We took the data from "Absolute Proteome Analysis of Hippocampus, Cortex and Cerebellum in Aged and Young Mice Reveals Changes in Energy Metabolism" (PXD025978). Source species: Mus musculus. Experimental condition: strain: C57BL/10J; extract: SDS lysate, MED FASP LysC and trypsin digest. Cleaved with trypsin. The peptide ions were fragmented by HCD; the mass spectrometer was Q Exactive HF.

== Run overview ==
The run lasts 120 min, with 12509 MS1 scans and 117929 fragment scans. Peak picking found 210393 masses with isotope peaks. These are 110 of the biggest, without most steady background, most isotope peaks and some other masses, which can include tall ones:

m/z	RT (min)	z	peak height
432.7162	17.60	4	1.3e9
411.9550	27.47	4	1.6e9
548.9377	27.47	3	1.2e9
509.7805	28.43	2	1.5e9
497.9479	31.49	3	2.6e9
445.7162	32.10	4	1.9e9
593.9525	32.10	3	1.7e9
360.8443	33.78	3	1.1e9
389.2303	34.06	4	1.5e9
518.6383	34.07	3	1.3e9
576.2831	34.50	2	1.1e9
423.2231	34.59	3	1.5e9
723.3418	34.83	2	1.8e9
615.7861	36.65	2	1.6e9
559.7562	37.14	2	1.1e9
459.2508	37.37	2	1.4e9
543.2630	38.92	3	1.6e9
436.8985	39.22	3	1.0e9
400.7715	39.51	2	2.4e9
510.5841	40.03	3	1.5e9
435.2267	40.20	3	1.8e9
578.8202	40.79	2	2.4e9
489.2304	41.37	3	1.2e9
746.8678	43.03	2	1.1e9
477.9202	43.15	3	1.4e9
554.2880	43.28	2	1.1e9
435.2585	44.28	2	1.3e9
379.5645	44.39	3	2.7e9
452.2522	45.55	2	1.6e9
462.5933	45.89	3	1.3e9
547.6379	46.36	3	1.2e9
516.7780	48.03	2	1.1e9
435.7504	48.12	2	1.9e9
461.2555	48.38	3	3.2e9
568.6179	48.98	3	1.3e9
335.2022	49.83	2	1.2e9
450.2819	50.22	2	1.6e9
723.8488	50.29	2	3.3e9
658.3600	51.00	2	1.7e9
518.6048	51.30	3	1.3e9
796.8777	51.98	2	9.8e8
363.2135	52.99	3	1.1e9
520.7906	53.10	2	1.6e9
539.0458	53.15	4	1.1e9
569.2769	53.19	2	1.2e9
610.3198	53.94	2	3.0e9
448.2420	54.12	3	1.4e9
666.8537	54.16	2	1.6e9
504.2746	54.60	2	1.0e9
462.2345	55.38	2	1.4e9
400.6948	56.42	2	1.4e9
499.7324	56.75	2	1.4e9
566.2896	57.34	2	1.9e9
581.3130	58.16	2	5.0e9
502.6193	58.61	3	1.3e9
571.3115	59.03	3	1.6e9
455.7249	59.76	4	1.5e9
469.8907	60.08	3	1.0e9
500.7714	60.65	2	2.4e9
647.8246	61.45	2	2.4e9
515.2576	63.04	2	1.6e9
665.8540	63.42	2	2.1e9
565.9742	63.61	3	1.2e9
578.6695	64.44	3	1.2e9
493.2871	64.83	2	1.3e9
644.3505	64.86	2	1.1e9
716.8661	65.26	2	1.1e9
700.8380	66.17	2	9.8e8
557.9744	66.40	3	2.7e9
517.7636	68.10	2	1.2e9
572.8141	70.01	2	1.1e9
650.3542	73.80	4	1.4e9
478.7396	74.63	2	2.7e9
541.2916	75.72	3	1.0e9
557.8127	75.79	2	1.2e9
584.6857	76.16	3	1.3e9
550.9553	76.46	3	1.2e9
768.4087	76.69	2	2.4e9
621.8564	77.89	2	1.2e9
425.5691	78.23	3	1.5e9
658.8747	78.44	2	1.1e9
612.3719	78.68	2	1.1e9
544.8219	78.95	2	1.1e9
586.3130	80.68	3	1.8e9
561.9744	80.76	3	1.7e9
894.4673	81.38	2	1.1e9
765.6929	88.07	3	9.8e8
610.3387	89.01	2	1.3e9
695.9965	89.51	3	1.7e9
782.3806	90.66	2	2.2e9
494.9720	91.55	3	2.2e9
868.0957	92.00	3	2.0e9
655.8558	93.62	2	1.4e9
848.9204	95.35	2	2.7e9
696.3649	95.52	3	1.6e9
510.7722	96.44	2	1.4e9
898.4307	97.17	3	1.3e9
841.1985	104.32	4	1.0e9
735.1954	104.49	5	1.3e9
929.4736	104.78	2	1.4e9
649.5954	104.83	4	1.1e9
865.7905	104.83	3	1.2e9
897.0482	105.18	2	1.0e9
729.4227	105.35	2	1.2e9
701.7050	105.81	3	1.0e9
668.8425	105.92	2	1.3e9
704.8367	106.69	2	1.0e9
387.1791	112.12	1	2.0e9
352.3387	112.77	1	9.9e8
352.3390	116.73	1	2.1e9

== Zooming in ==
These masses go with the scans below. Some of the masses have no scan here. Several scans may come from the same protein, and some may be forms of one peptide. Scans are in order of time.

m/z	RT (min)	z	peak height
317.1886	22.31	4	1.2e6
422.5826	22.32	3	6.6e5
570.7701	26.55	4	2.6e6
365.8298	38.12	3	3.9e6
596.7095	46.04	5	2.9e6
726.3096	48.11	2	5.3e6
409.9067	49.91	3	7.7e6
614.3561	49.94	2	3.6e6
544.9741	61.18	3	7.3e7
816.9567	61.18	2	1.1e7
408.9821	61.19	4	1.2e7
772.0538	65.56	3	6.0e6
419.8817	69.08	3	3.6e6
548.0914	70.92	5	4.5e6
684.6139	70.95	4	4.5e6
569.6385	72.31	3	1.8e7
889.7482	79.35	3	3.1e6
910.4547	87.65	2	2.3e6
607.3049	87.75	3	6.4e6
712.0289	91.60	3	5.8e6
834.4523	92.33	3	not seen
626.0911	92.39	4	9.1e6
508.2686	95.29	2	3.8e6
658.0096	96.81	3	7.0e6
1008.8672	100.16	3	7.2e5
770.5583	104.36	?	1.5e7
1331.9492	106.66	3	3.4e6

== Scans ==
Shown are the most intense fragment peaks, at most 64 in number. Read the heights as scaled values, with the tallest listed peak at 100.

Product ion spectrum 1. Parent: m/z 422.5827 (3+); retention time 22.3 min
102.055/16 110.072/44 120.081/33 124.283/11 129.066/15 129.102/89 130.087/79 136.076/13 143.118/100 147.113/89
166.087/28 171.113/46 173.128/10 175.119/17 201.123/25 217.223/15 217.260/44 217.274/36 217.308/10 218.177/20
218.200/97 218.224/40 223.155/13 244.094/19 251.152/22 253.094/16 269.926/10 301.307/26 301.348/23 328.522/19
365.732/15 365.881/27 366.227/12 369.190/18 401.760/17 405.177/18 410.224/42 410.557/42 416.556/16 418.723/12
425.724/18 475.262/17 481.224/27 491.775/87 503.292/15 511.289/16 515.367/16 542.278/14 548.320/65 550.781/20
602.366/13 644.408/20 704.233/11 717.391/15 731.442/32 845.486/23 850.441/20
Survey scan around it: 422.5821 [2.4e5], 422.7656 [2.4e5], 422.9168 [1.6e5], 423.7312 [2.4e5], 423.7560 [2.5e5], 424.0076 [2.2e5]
What it could be:
- AVLHDGRTVAVK (99%)
Assigned peaks:
- 147.11: y1+
- 365.73: y7++
- 845.49: y8+
- 491.78: y9++
- 548.32: y10++
- 365.88: y10+++
- 171.11: b2+
- 475.26: b9++
- 129.10: y1-H2O+
- 130.09: y1-NH3+
- 143.12: a2+
- 110.07: imm H

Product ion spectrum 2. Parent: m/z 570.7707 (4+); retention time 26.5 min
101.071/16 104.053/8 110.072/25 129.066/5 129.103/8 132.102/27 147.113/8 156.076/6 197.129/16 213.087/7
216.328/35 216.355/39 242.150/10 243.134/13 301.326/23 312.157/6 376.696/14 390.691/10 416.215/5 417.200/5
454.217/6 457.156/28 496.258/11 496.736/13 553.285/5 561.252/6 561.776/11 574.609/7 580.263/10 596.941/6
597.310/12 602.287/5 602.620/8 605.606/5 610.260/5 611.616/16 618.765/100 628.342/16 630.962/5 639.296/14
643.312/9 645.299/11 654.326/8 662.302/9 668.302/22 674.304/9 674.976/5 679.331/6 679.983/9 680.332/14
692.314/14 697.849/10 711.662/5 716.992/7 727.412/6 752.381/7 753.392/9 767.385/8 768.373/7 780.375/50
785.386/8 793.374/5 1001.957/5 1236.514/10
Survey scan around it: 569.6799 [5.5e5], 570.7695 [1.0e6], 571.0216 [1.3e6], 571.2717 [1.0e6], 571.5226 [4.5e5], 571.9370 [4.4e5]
What it could be:
- NSRPSTHPDEDPRNTQTSQI (99%)
Assigned peaks:
- 132.10: y1+
- 580.26: y15+++
- 643.31: b6+
- 780.38: b7+
- 390.69: b7++
- 496.74: b9++
- 561.25: b10++
- 1236.51: b11+
- 618.77: b11++
- 611.62: b16+++
- 645.30: b17+++
- 674.30: b18+++
- 716.99: b19+++
- 242.15: y2-H2O+
- 243.13: y2-NH3+
- 610.26: b11-NH3++
- 793.37: b14-H2O++
- 1001.96: b18-H2O++
- 752.38: a7+
- 213.09: int PD
- 457.16: int PDED
- 597.31: int PRNTQ
- 101.07: imm Q
- 110.07: imm H

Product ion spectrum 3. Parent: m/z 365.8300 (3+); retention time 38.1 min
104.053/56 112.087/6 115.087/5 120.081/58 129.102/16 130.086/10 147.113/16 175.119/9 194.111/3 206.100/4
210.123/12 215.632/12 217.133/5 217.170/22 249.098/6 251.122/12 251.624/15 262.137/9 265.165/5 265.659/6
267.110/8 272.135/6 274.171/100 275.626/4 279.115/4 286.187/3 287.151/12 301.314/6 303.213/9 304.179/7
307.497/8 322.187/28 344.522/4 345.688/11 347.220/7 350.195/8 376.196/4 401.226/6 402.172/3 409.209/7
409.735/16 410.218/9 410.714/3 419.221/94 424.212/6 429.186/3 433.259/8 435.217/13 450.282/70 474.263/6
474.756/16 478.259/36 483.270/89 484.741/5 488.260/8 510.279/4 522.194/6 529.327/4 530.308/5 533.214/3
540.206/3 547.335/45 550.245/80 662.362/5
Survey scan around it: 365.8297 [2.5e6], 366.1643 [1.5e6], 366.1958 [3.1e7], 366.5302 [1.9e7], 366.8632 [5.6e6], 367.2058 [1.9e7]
What it could be:
- EHGTDFFDK (90%)
Assigned peaks:
- 147.11: y1+
- 262.14: y2+
- 409.21: y3+
- 267.11: b2+
- 540.21: b5+
- 129.10: y1-H2O+
- 130.09: y1-NH3+
- 249.10: b2-H2O+
- 522.19: b5-H2O+
- 120.08: imm F

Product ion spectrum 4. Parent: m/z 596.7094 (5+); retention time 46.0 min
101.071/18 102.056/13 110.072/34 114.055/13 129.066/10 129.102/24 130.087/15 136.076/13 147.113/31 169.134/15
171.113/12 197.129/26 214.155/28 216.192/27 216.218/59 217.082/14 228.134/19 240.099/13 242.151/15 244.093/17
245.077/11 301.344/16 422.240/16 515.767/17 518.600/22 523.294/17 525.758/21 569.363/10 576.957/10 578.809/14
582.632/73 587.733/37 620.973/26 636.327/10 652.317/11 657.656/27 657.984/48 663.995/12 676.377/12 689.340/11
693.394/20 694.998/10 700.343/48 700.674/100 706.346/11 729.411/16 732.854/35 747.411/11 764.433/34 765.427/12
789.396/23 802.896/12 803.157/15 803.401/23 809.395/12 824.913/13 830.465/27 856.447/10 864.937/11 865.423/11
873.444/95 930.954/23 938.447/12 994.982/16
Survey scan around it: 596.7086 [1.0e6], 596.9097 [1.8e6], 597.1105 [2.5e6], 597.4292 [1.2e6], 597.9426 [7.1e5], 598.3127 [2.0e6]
What it could be:
- QLPTPVGAVQQDPALSSNREAHQHRDK (90%)
Assigned peaks:
- 147.11: y1+
- 689.34: y11++
- 732.85: y12++
- 789.40: y13++
- 824.91: y14++
- 873.44: y15++
- 582.63: y15+++
- 930.95: y16++
- 620.97: y16+++
- 994.98: y17++
- 706.35: y18+++
- 242.15: b2+
- 693.39: b7+
- 764.43: b8+
- 129.10: y1-H2O+
- 130.09: y1-NH3+
- 803.40: y6-NH3+
- 864.94: y15-NH3++
- 422.24: b4-H2O+
- 676.38: b7-NH3+
- 747.41: b8-NH3+
- 101.07: a1+
- 214.16: a2+
- 129.07: int GA
- 169.13: int PV-CO
- 171.11: int AV
- 197.13: int PV
- 228.13: int VQ
- 244.09: int QD
- 102.06: imm E
- 110.07: imm H

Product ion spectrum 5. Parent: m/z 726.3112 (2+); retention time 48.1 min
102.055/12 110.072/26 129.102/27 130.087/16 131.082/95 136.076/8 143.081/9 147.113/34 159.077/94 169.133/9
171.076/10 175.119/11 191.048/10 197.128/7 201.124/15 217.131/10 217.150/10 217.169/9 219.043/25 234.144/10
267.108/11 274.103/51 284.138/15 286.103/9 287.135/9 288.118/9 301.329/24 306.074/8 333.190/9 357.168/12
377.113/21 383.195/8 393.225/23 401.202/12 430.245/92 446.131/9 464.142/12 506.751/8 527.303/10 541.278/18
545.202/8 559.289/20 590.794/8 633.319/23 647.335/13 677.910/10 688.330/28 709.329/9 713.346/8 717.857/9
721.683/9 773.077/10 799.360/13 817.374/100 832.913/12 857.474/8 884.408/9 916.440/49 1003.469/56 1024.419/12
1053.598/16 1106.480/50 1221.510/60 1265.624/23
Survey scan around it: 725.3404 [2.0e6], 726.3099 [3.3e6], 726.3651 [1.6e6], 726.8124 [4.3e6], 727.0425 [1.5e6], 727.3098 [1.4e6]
What it could be: not identified

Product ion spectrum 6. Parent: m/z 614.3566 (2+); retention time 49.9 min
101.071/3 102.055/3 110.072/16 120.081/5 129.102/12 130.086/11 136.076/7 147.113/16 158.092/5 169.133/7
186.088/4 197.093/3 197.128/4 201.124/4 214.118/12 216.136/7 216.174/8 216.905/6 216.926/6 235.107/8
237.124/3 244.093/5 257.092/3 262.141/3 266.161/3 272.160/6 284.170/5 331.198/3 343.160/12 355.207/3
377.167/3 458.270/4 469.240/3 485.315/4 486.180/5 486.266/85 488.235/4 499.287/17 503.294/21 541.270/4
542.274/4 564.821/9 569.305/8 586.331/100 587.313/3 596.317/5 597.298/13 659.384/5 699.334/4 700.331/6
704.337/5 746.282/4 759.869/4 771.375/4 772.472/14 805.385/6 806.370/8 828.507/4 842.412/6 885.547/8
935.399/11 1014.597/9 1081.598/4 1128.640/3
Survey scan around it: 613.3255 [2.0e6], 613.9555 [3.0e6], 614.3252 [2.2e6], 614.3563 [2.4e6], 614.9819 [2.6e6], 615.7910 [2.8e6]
What it could be:
- VNEILNRLEK (99%)
Assigned peaks:
- 147.11: y1+
- 659.38: y5+
- 772.47: y6+
- 885.55: y7+
- 1014.60: y8+
- 1128.64: y9+
- 564.82: y9++
- 214.12: b2+
- 343.16: b3+
- 1081.60: b9+
- 129.10: y1-H2O+
- 130.09: y1-NH3+
- 499.29: y8-NH3++
- 197.09: b2-NH3+
- 102.06: imm E

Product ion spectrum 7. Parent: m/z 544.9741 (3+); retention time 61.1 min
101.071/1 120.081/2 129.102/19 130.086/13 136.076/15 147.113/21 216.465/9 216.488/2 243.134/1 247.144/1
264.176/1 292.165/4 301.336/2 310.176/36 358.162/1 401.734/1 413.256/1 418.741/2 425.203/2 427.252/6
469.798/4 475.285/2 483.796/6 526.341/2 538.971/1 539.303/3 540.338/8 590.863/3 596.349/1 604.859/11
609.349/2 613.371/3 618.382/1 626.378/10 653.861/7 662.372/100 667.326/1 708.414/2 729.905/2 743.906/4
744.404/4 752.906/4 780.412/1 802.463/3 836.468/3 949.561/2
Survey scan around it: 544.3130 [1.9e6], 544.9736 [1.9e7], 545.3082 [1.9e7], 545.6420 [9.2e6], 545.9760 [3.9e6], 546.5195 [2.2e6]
What it could be:
- RLREAVQLLEDYK (99%)
Assigned peaks:
- 147.11: y1+
- 310.18: y2+
- 425.20: y3+
- 667.33: y5+
- 780.41: y6+
- 626.38: b5+
- 427.25: b7++
- 483.80: b8++
- 540.34: b9++
- 604.86: b10++
- 662.37: b11++
- 743.91: b12++
- 129.10: y1-H2O+
- 130.09: y1-NH3+
- 292.17: y2-H2O+
- 729.91: y12-H2O++
- 609.35: b5-NH3+
- 708.41: b6-NH3+
- 836.47: b7-NH3+
- 418.74: b7-NH3++
- 949.56: b8-NH3+
- 475.29: b8-NH3++
- 596.35: b10-NH3++
- 653.86: b11-NH3++
- 538.97: parent-H2O+++
- 539.30: parent-NH3+++
- 243.13: int LE
- 358.16: int LED
- 101.07: imm Q
- 136.08: imm Y
- 744.40: b12++ isotope

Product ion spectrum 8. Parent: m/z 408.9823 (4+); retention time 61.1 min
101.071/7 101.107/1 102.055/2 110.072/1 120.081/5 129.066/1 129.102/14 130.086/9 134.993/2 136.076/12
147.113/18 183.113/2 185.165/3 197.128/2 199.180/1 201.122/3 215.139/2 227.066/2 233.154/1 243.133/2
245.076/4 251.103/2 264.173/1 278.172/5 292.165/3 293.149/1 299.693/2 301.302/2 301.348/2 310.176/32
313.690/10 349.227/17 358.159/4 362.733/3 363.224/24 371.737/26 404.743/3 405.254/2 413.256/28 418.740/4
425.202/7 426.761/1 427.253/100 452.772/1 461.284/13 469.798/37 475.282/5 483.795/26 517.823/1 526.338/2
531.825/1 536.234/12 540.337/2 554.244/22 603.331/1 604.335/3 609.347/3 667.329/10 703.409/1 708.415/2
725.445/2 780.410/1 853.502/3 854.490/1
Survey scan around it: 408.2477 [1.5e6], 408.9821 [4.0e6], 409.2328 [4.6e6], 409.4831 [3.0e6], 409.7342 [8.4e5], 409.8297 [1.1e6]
The same neutral mass as scan 7, in a different charge state and at about the same time. Recurring here: that scan's b7++, b8++, b9++, y1+, y2+, y3+, y5+ and y6+.
What it could be:
- RLREAVQLLEDYK (99%)
Assigned peaks:
- 147.11: y1+
- 310.18: y2+
- 425.20: y3+
- 554.24: y4+
- 667.33: y5+
- 780.41: y6+
- 278.17: b4++
- 313.69: b5++
- 725.45: b6+
- 363.22: b6++
- 853.50: b7+
- 427.25: b7++
- 483.80: b8++
- 540.34: b9++
- 129.10: y1-H2O+
- 130.09: y1-NH3+
- 292.17: y2-H2O+
- 293.15: y2-NH3+
- 536.23: y4-H2O+
- 609.35: b5-NH3+
- 708.42: b6-NH3+
- 418.74: b7-NH3++
- 475.28: b8-NH3++
- 531.83: b9-NH3++
- 215.14: int LE-CO
- 227.07: int ED-H2O
- 243.13: int LE
- 245.08: int ED
- 358.16: int LED
- 101.07: imm Q
- 101.11: imm K
- 102.06: imm E
- 136.08: imm Y

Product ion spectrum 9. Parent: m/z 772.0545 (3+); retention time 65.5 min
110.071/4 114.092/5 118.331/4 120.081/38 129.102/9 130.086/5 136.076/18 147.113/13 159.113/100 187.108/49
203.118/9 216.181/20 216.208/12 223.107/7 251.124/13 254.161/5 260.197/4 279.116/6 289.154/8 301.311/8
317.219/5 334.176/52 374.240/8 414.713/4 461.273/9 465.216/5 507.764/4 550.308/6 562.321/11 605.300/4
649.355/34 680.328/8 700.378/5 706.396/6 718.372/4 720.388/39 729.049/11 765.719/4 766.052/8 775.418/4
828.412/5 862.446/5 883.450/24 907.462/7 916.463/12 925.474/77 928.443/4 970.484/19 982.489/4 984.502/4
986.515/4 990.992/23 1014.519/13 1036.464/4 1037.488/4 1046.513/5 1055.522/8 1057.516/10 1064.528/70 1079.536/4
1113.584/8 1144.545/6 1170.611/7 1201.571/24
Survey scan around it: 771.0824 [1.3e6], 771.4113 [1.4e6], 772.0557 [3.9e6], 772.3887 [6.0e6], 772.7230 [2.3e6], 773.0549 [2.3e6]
What it could be:
- SVFMPRPQAVGSSSYASTSGGLK (99%)
Assigned peaks:
- 147.11: y1+
- 260.20: y2+
- 317.22: y3+
- 159.11: y3++
- 374.24: y4+
- 461.27: y5+
- 562.32: y6+
- 649.36: y7+
- 720.39: y8+
- 883.45: y9+
- 970.48: y10+
- 1057.52: y11+
- 1144.55: y12+
- 1201.57: y13+
- 925.47: y19++
- 990.99: y20++
- 1064.53: y21++
- 187.11: b2+
- 334.18: b3+
- 465.22: b4+
- 718.37: b6+
- 1014.52: b9+
- 507.76: b9++
- 1113.58: b10+
- 1170.61: b11+
- 129.10: y1-H2O+
- 130.09: y1-NH3+
- 916.46: y19-H2O++
- 982.49: y20-NH3++
- 1055.52: y21-H2O++
- 766.05: parent-H2O+++
- 254.16: int PR
- 279.12: int FM
- 550.31: int PRPQA
- 120.08: imm F
- 136.08: imm Y

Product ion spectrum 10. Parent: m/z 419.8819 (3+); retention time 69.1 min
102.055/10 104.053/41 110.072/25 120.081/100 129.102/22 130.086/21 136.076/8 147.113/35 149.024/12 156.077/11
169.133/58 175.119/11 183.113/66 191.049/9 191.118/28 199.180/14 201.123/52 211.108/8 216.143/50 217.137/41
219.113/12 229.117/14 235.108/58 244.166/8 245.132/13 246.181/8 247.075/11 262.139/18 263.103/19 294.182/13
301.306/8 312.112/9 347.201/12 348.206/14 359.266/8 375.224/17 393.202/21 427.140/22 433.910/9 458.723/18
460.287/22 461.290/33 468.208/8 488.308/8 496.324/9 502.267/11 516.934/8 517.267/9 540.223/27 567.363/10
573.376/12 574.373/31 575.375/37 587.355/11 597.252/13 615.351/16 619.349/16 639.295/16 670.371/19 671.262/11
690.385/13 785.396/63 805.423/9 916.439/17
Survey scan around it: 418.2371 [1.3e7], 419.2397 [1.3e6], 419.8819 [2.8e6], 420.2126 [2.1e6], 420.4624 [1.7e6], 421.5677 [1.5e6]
What it could be:
- EVLMDCAHLVK (99%)
Assigned peaks:
- 147.11: y1+
- 246.18: y2+
- 359.27: y3+
- 496.32: y4+
- 567.36: y5+
- 670.37: y6+
- 785.40: y7+
- 393.20: y7++
- 916.44: y8+
- 458.72: y8++
- 229.12: b2+
- 129.10: y1-H2O+
- 130.09: y1-NH3+
- 211.11: b2-H2O+
- 102.06: a1+
- 201.12: a2+
- 312.11: int CAH
- 427.14: int DCAH
- 104.05: imm M
- 110.07: imm H

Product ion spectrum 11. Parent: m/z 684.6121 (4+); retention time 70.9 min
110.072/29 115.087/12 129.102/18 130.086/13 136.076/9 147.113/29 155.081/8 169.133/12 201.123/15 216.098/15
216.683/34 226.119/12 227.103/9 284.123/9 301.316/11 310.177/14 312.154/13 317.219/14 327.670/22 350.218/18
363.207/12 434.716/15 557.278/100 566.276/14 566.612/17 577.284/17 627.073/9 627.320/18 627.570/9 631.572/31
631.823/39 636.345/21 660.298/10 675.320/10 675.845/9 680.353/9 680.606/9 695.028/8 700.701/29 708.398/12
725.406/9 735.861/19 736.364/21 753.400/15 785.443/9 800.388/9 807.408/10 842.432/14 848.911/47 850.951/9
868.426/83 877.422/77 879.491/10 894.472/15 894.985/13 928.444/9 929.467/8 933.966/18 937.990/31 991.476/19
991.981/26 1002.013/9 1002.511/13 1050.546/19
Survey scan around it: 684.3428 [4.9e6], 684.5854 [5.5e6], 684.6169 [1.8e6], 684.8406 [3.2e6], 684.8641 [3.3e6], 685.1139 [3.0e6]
What it could be:
- VLHSQAPQSSMQEVRQVIREDLGK (90%)
Assigned peaks:
- 147.11: y1+
- 317.22: y3+
- 785.44: y13++
- 850.95: y14++
- 894.47: y15++
- 937.99: y16++
- 1002.01: y17++
- 1050.55: y18++
- 700.70: y18+++
- 631.57: y22++++
- 350.22: b3+
- 636.35: b6+
- 129.10: y1-H2O+
- 130.09: y1-NH3+
- 929.47: y16-NH3++
- 680.35: parent-NH3++++
- 110.07: imm H
- 631.82: y22++++ isotope
- 680.61: parent-NH3++++ isotope
- 1002.51: y17++ isotope

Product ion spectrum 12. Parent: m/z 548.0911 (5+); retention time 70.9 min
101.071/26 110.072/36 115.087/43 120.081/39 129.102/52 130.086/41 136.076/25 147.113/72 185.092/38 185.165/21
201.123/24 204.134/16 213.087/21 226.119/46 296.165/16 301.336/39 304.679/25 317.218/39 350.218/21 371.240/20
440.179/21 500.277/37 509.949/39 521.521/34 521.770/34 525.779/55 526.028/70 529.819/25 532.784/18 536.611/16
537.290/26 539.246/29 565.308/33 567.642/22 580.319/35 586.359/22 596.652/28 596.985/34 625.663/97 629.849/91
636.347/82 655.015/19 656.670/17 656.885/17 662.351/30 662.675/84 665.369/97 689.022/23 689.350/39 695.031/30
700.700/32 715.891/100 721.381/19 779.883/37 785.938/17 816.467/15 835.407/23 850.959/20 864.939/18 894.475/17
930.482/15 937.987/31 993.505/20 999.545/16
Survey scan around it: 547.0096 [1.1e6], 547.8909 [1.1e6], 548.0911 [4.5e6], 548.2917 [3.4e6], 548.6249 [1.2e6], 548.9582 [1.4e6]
What it could be:
- VLHSQAPQSSMQEVRQVIREDLGK selected as M+1 (90%)
Assigned peaks:
- 147.11: y1+
- 204.13: y2+
- 317.22: y3+
- 656.89: y11++
- 850.96: y14++
- 567.64: y14+++
- 894.48: y15++
- 596.65: y15+++
- 937.99: y16++
- 625.66: y16+++
- 700.70: y18+++
- 350.22: b3+
- 565.31: b5+
- 636.35: b6+
- 129.10: y1-H2O+
- 130.09: y1-NH3+
- 993.51: y17-NH3++
- 930.48: b9-H2O+
- 185.17: a2+
- 101.07: imm Q
- 110.07: imm H
- 596.99: y15+++ isotope

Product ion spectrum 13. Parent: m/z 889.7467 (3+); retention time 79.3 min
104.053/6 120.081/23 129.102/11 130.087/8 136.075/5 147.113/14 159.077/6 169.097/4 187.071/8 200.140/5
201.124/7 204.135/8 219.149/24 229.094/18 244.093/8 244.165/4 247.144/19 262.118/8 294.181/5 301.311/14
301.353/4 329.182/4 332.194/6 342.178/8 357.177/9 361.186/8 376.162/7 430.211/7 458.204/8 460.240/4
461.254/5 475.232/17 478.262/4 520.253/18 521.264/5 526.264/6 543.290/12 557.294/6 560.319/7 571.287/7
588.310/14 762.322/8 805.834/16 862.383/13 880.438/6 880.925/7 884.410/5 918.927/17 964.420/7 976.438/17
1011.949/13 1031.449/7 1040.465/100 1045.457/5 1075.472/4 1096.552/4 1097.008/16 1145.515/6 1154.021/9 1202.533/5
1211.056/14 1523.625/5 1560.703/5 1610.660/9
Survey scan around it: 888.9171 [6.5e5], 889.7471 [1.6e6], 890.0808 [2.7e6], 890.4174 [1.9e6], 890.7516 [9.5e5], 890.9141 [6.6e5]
What it could be:
- VFNNIGADLLSGSESENREDGMQGK (99%)
Assigned peaks:
- 147.11: y1+
- 204.14: y2+
- 332.19: y3+
- 520.25: y5+
- 1523.63: y14+
- 762.32: y14++
- 1610.66: y15+
- 805.83: y15++
- 862.38: y16++
- 918.93: y17++
- 976.44: y18++
- 1011.95: y19++
- 1040.47: y20++
- 1097.01: y21++
- 1154.02: y22++
- 1211.06: y23++
- 247.14: b2+
- 361.19: b3+
- 475.23: b4+
- 588.31: b5+
- 129.10: y1-H2O+
- 130.09: y1-NH3+
- 1145.52: y10-H2O+
- 1031.45: y20-H2O++
- 1202.53: y23-NH3++
- 458.20: b4-NH3+
- 571.29: b5-NH3+
- 219.15: a2+
- 560.32: a5+
- 159.08: int AD-CO
- 187.07: int AD
- 201.12: int LS
- 229.09: int NN
- 244.09: int EN
- 262.12: int FN
- 342.18: int NNI
- 357.18: int IGAD
- 376.16: int FNN
- 104.05: imm M
- 120.08: imm F

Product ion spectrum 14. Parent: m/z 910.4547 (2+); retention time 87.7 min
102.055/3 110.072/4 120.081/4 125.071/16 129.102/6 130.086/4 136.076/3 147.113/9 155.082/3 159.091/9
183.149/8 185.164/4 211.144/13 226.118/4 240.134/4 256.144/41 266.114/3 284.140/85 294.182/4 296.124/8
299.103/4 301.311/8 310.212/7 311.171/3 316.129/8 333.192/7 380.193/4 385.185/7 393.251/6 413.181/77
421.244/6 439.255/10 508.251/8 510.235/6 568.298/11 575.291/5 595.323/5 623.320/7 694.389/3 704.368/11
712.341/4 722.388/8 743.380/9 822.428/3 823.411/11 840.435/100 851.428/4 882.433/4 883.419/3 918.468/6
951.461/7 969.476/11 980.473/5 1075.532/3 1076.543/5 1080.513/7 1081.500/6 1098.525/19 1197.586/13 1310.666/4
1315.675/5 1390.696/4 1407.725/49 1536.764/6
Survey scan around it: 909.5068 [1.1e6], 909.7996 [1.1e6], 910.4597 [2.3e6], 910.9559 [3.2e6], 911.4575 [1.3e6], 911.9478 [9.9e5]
What it could be:
- PWEPLVEEPPANQWK (99%)
Assigned peaks:
- 147.11: y1+
- 333.19: y2+
- 575.29: y4+
- 743.38: y6+
- 840.44: y7+
- 969.48: y8+
- 1098.53: y9+
- 1197.59: y10+
- 1310.67: y11+
- 1407.73: y12+
- 704.37: y12++
- 1536.76: y13+
- 284.14: b2+
- 413.18: b3+
- 510.24: b4+
- 623.32: b5+
- 722.39: b6+
- 851.43: b7+
- 980.47: b8+
- 129.10: y1-H2O+
- 130.09: y1-NH3+
- 823.41: y7-NH3+
- 951.46: y8-H2O+
- 1080.51: y9-H2O+
- 1081.50: y9-NH3+
- 1390.70: y12-NH3+
- 256.14: a2+
- 385.19: a3+
- 595.32: a5+
- 694.39: a6+
- 183.15: int PL-CO
- 211.14: int PL
- 310.21: int PLV
- 316.13: int WE
- 380.19: int PPAN
- 439.26: int EPLV
- 508.25: int PPANQ
- 568.30: int PLVEE
- 102.06: imm E
- 159.09: imm W

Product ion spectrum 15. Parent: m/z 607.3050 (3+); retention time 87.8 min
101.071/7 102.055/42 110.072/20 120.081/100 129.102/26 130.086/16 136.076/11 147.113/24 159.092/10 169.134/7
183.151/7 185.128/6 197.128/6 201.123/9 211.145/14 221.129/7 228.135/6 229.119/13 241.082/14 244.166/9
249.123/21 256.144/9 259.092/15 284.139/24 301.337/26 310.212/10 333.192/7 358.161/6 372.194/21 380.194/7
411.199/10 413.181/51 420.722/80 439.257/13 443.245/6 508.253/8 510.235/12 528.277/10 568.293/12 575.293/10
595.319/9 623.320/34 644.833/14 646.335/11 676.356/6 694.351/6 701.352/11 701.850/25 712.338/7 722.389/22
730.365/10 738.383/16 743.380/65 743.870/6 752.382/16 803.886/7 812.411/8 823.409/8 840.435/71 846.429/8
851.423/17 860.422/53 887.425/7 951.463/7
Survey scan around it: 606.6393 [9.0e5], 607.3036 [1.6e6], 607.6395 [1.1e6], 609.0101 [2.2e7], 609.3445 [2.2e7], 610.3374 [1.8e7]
Same neutral mass as scan 14, at another charge and at about the same time. Shared peaks include that scan's b5+, b6+, b7+, y1+, y2+, y4+, y6+ and y7+.
What it could be:
- PWEPLVEEPPANQWK (99%)
Assigned peaks:
- 147.11: y1+
- 333.19: y2+
- 575.29: y4+
- 646.34: y5+
- 743.38: y6+
- 372.19: y6++
- 840.44: y7+
- 420.72: y7++
- 284.14: b2+
- 413.18: b3+
- 510.24: b4+
- 623.32: b5+
- 722.39: b6+
- 851.42: b7+
- 129.10: y1-H2O+
- 130.09: y1-NH3+
- 823.41: y7-NH3+
- 951.46: y8-H2O+
- 256.14: a2+
- 595.32: a5+
- 183.15: int PL-CO
- 201.12: int VE-CO
- 211.15: int PL
- 229.12: int VE
- 241.08: int EE-H2O
- 259.09: int EE
- 310.21: int PLV
- 358.16: int VEE
- 380.19: int PPAN
- 411.20: int PANQ
- 439.26: int EPLV
- 508.25: int PPANQ
- 568.29: int PLVEE
- 101.07: imm Q
- 102.06: imm E
- 159.09: imm W

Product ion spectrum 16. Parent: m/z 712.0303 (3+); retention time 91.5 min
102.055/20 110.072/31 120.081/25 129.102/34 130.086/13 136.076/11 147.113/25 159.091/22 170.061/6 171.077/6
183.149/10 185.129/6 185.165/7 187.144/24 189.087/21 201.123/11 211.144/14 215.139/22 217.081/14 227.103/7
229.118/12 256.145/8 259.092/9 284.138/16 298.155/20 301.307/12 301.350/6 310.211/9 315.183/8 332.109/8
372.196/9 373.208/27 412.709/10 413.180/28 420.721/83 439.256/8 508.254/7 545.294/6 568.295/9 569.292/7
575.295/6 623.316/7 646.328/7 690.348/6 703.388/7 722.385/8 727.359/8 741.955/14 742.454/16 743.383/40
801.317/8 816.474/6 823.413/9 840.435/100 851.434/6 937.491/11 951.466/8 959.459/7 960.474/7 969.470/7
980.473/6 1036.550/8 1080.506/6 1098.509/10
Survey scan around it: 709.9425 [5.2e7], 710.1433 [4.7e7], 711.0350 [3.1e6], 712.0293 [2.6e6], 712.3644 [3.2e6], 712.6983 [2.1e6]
Compared with scan 14, this peptide measures about 314.17 Da heavier. The peaks in common include scan 14's y1+, y4+, y6+, y7+, y8+ and y9+. Shifted by that mass: scan 14's b3+ to 727.36 (b5+ here), b5+ to 937.49 (b7+ here), b6+ to 1036.55 (b8+ here).
What it could be:
- WKPWEPLVEEPPANQWK (99%)
Assigned peaks:
- 147.11: y1+
- 575.30: y4+
- 646.33: y5+
- 743.38: y6+
- 372.20: y6++
- 840.44: y7+
- 420.72: y7++
- 969.47: y8+
- 1098.51: y9+
- 315.18: b2+
- 727.36: b5+
- 412.71: b6++
- 937.49: b7+
- 1036.55: b8+
- 129.10: y1-H2O+
- 130.09: y1-NH3+
- 823.41: y7-NH3+
- 951.47: y8-H2O+
- 1080.51: y9-H2O+
- 298.16: b2-NH3+
- 183.15: int PL-CO
- 201.12: int VE-CO
- 211.14: int PL
- 227.10: int EP
- 229.12: int VE
- 256.15: int PW-CO
- 259.09: int EE
- 284.14: int PW
- 310.21: int PLV
- 413.18: int PWE
- 439.26: int EPLV
- 508.25: int PPANQ
- 568.30: int PLVEE
- 623.32: int PWEPL
- 722.39: int PWEPLV
- 102.06: imm E
- 159.09: imm W

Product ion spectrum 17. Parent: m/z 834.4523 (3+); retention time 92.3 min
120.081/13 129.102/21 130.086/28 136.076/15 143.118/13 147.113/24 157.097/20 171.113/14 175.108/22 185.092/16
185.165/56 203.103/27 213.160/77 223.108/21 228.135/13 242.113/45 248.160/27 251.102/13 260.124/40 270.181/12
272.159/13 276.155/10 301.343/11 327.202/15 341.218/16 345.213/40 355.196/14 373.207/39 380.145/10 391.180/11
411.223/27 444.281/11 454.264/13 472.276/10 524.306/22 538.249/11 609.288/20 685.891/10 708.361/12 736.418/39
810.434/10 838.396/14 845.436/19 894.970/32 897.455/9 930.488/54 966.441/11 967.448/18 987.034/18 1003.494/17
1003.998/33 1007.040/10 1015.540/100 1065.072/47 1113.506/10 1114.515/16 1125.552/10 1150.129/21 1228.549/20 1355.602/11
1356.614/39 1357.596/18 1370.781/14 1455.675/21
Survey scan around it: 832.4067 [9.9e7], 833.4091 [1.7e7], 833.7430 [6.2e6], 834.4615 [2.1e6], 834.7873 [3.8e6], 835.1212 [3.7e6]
What it could be:
- TTGLVGLAVCDTPHERLTILYTK (99%)
Assigned peaks:
- 147.11: y1+
- 248.16: y2+
- 411.22: y3+
- 524.31: y4+
- 1370.78: y11+
- 685.89: y11++
- 736.42: y12++
- 845.44: y14++
- 894.97: y15++
- 930.49: y16++
- 987.03: y17++
- 1015.54: y18++
- 1065.07: y19++
- 1150.13: y21++
- 203.10: b2+
- 260.12: b3+
- 373.21: b4+
- 472.28: b5+
- 129.10: y1-H2O+
- 130.09: y1-NH3+
- 185.09: b2-H2O+
- 242.11: b3-H2O+
- 355.20: b4-H2O+
- 454.26: b5-H2O+
- 175.11: a2+
- 345.21: a4+
- 444.28: a5+
- 143.12: int GL-CO
- 157.10: int VG
- 171.11: int GL
- 270.18: int GLV
- 272.16: int TGL
- 327.20: int GLVG
- 341.22: int VGLA
- 136.08: imm Y
Likely also present: VLVGANFEEVAFDEK [z=2] - b2+ 213.16, y2+ 276.16, y3+ 391.18, y4+ 538.25, y5+ 609.29, y6+ 708.36, y8+ 966.44, y9+ 1113.51

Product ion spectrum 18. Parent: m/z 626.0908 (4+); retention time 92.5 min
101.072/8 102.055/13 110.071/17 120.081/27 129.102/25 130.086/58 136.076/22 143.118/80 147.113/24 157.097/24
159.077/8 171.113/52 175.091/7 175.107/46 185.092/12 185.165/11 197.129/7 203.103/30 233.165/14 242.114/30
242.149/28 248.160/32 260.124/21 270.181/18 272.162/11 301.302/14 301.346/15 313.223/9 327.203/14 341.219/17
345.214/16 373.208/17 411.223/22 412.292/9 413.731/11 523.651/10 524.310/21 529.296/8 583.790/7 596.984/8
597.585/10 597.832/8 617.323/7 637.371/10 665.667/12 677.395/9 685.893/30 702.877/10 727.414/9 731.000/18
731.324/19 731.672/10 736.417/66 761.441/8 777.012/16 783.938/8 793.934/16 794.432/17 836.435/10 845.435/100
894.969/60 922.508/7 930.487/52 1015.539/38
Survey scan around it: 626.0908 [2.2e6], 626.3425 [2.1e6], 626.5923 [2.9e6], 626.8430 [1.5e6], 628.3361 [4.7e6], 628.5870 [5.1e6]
Same neutral mass as scan 17, at another charge and at about the same time. Shared peaks include that scan's y3+, y4+, y11++, y12++, y14++, y15++, y16++ and y18++.
What it could be:
- TTGLVGLAVCDTPHERLTILYTK (99%)
Assigned peaks:
- 147.11: y1+
- 248.16: y2+
- 411.22: y3+
- 524.31: y4+
- 637.37: y10++
- 685.89: y11++
- 736.42: y12++
- 793.93: y13++
- 845.44: y14++
- 894.97: y15++
- 596.98: y15+++
- 930.49: y16++
- 1015.54: y18++
- 203.10: b2+
- 260.12: b3+
- 373.21: b4+
- 529.30: b6+
- 129.10: y1-H2O+
- 130.09: y1-NH3+
- 727.41: y12-H2O++
- 836.44: y14-H2O++
- 185.09: b2-H2O+
- 242.11: b3-H2O+
- 175.11: a2+
- 345.21: a4+
- 143.12: int GL-CO
- 157.10: int VG
- 159.08: int TG
- 171.11: int GL
- 242.15: int GLA
- 270.18: int GLV
- 272.16: int TGL
- 327.20: int GLVG
- 341.22: int VGLA
- 102.06: imm E
- 110.07: imm H
- 136.08: imm Y
- 794.43: y13++ isotope

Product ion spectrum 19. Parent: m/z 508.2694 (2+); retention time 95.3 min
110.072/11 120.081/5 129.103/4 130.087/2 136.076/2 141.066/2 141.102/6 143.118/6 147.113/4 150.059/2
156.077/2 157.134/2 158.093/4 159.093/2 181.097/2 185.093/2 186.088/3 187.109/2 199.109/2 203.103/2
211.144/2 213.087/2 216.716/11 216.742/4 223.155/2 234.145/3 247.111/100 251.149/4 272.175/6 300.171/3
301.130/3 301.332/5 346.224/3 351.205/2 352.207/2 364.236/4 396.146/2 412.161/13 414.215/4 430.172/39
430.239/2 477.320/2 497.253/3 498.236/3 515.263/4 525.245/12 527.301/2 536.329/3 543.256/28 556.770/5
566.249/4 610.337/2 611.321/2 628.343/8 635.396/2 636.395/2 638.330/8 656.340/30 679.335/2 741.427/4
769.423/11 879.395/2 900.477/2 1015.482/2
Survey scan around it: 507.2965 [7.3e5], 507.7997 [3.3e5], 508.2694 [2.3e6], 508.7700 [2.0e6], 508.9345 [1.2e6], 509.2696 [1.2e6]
What it could be: unidentified

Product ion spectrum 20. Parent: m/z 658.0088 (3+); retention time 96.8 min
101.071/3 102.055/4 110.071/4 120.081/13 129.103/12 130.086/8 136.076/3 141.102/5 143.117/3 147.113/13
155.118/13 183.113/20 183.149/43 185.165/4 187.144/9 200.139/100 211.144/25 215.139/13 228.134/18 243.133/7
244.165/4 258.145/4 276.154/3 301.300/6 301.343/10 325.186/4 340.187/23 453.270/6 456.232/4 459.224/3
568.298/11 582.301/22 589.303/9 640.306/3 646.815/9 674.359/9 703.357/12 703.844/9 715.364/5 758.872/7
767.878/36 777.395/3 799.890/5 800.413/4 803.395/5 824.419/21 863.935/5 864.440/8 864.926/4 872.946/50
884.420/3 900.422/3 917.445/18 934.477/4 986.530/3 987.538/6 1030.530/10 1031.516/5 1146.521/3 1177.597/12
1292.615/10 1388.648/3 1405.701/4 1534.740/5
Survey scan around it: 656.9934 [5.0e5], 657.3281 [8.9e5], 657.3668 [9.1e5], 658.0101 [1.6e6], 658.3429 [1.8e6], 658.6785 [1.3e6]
What it could be:
- NLPLELDFLNEGRNAEK (99%)
Assigned peaks:
- 147.11: y1+
- 276.15: y2+
- 674.36: y6+
- 803.40: y7+
- 917.45: y8+
- 459.22: y8++
- 1030.53: y9+
- 1177.60: y10+
- 589.30: y10++
- 1292.62: y11+
- 646.82: y11++
- 1405.70: y12+
- 703.36: y12++
- 1534.74: y13+
- 767.88: y13++
- 824.42: y14++
- 872.95: y15++
- 582.30: y15+++
- 228.13: b2+
- 325.19: b3+
- 129.10: y1-H2O+
- 130.09: y1-NH3+
- 258.15: y2-H2O+
- 900.42: y8-NH3+
- 758.87: y13-H2O++
- 863.94: y15-H2O++
- 864.44: y15-NH3++
- 200.14: a2+
- 183.15: int LP-CO
- 211.14: int LP
- 215.14: int LE-CO
- 243.13: int LE
- 340.19: int PLE
- 453.27: int LPLE
- 568.30: int PLELD
- 715.36: int PLELDF
- 102.06: imm E
- 120.08: imm F

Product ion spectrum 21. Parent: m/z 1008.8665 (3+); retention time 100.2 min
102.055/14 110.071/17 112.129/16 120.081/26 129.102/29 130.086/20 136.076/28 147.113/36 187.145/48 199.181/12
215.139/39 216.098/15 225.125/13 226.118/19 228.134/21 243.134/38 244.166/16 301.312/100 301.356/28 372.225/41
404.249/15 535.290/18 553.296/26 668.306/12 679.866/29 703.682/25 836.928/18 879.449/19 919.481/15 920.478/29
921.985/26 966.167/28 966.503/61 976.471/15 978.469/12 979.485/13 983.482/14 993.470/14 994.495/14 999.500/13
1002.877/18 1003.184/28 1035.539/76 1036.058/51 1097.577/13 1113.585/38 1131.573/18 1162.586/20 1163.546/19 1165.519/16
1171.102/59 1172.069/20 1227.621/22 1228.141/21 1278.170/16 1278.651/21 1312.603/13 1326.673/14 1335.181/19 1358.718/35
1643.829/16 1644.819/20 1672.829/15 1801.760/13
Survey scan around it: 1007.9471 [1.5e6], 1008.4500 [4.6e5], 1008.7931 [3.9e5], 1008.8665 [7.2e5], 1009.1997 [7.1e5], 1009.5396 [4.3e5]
What it could be:
- EIINTIDGVGGLGIGEGAPEIVTGSRDGTVK (90%)
Assigned peaks:
- 147.11: y1+
- 404.25: y4+
- 920.48: y9+
- 1358.72: y13+
- 679.87: y13++
- 1672.83: y17+
- 836.93: y17++
- 921.99: y19++
- 1035.54: y22++
- 1113.59: y24++
- 1171.10: y25++
- 1278.17: y27++
- 1335.18: y28++
- 243.13: b2+
- 129.10: y1-H2O+
- 130.09: y1-NH3+
- 1162.59: y25-NH3++
- 1326.67: y28-NH3++
- 225.13: b2-H2O+
- 553.30: b5-H2O+
- 102.06: a1+
- 215.14: a2+
- 1002.88: parent-H2O+++
- 1003.18: parent-NH3+++
- 216.10: int NT
- 226.12: int GAP
- 228.13: int IN

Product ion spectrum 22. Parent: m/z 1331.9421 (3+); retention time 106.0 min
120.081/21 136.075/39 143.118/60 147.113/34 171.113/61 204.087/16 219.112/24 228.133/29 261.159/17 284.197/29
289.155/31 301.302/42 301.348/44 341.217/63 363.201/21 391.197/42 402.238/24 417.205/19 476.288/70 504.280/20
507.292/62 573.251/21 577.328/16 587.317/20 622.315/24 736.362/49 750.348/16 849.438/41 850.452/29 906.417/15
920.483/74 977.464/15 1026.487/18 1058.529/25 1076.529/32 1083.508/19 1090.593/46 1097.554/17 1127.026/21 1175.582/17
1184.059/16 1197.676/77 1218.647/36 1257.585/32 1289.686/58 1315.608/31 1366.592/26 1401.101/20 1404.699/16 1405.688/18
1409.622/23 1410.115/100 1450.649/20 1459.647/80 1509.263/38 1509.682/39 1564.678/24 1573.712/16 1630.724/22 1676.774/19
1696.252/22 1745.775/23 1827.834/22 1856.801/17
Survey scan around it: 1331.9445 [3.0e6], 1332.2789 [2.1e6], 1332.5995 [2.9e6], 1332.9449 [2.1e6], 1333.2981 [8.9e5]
What it could be: none found
A peptide near this m/z would explain some peaks: GILGYTEDQVVSCDFNSNSHSSTFDAGAGIALNDNFVK [z=3] - y1+ 147.11, b2+ 171.11, b3+ 284.20, b4+ 341.22, b5+ 504.28, y4+ 507.29, y5+ 622.32, y6+ 736.36, y8+ 920.48, b9+ 977.46, b10+ 1076.53, y10+ 1090.59, y12+ 1218.65, y13+ 1289.69

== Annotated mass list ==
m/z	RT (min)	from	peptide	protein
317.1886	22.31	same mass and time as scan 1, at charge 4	AVLHDGRTVAVK	Adck1
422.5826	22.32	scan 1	AVLHDGRTVAVK	Adck1
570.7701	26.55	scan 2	NSRPSTHPDEDPRNTQTSQI	Abraxas2
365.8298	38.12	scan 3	EHGTDFFDK	Abraxas2
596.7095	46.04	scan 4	QLPTPVGAVQQDPALSSNREAHQHRDK	Csnk1g3
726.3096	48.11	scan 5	not assigned	-
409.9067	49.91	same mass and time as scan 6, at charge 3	VNEILNRLEK	Ccdc25
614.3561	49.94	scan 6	VNEILNRLEK	Ccdc25
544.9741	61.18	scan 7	RLREAVQLLEDYK	Sfxn5
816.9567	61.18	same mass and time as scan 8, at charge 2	RLREAVQLLEDYK	Sfxn5
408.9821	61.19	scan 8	RLREAVQLLEDYK	Sfxn5
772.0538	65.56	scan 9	SVFMPRPQAVGSSSYASTSGGLK	Abraxas2
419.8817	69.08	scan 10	EVLMDCAHLVK	Ccdc25
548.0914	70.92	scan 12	VLHSQAPQSSMQEVRQVIREDLGK selected as M+1	Adck1
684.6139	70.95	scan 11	VLHSQAPQSSMQEVRQVIREDLGK	Adck1
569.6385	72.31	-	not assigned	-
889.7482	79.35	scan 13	VFNNIGADLLSGSESENREDGMQGK	Scyl2
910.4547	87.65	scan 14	PWEPLVEEPPANQWK	Ndufa5
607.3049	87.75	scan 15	PWEPLVEEPPANQWK	Ndufa5
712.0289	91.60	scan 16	WKPWEPLVEEPPANQWK	Ndufa5
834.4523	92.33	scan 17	TTGLVGLAVCDTPHERLTILYTK	Ndufa5
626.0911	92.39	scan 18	TTGLVGLAVCDTPHERLTILYTK	Ndufa5
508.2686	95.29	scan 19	not assigned	-
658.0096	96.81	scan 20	NLPLELDFLNEGRNAEK	Adck1
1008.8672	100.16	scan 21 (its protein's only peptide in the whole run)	EIINTIDGVGGLGIGEGAPEIVTGSRDGTVK	Dnaaf10 (rests on one peptide)
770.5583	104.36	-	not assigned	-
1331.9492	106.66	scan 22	not assigned	-

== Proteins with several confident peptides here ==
- Scans 1, 11, 12 and 20: 3 peptides of AarF domain-containing protein kinase 1 (Adck1, Q9D0L4). These scans cover residues 117-140, 165-176 and 219-235 of its 525 residues.
- Scans 2, 3 and 9: 3 peptides of BRISC complex subunit Abraxas 2 (Abraxas2, Q3TCJ1). These scans cover residues 191-199, 328-350 and 396-415 of its 415 residues.
- Scans 6 and 10: 2 peptides of Coiled-coil domain-containing protein 25 (Ccdc25, Q78PG9). These scans cover residues 66-76 and 126-135 of its 208 residues.
- Scans 14, 15, 16, 17 and 18: 3 peptides of NADH dehydrogenase [ubiquinone] 1 alpha subcomplex subunit 5 (Ndufa5, Q9CPP6). These scans cover residues 8-30 and 97-113 of its 116 residues.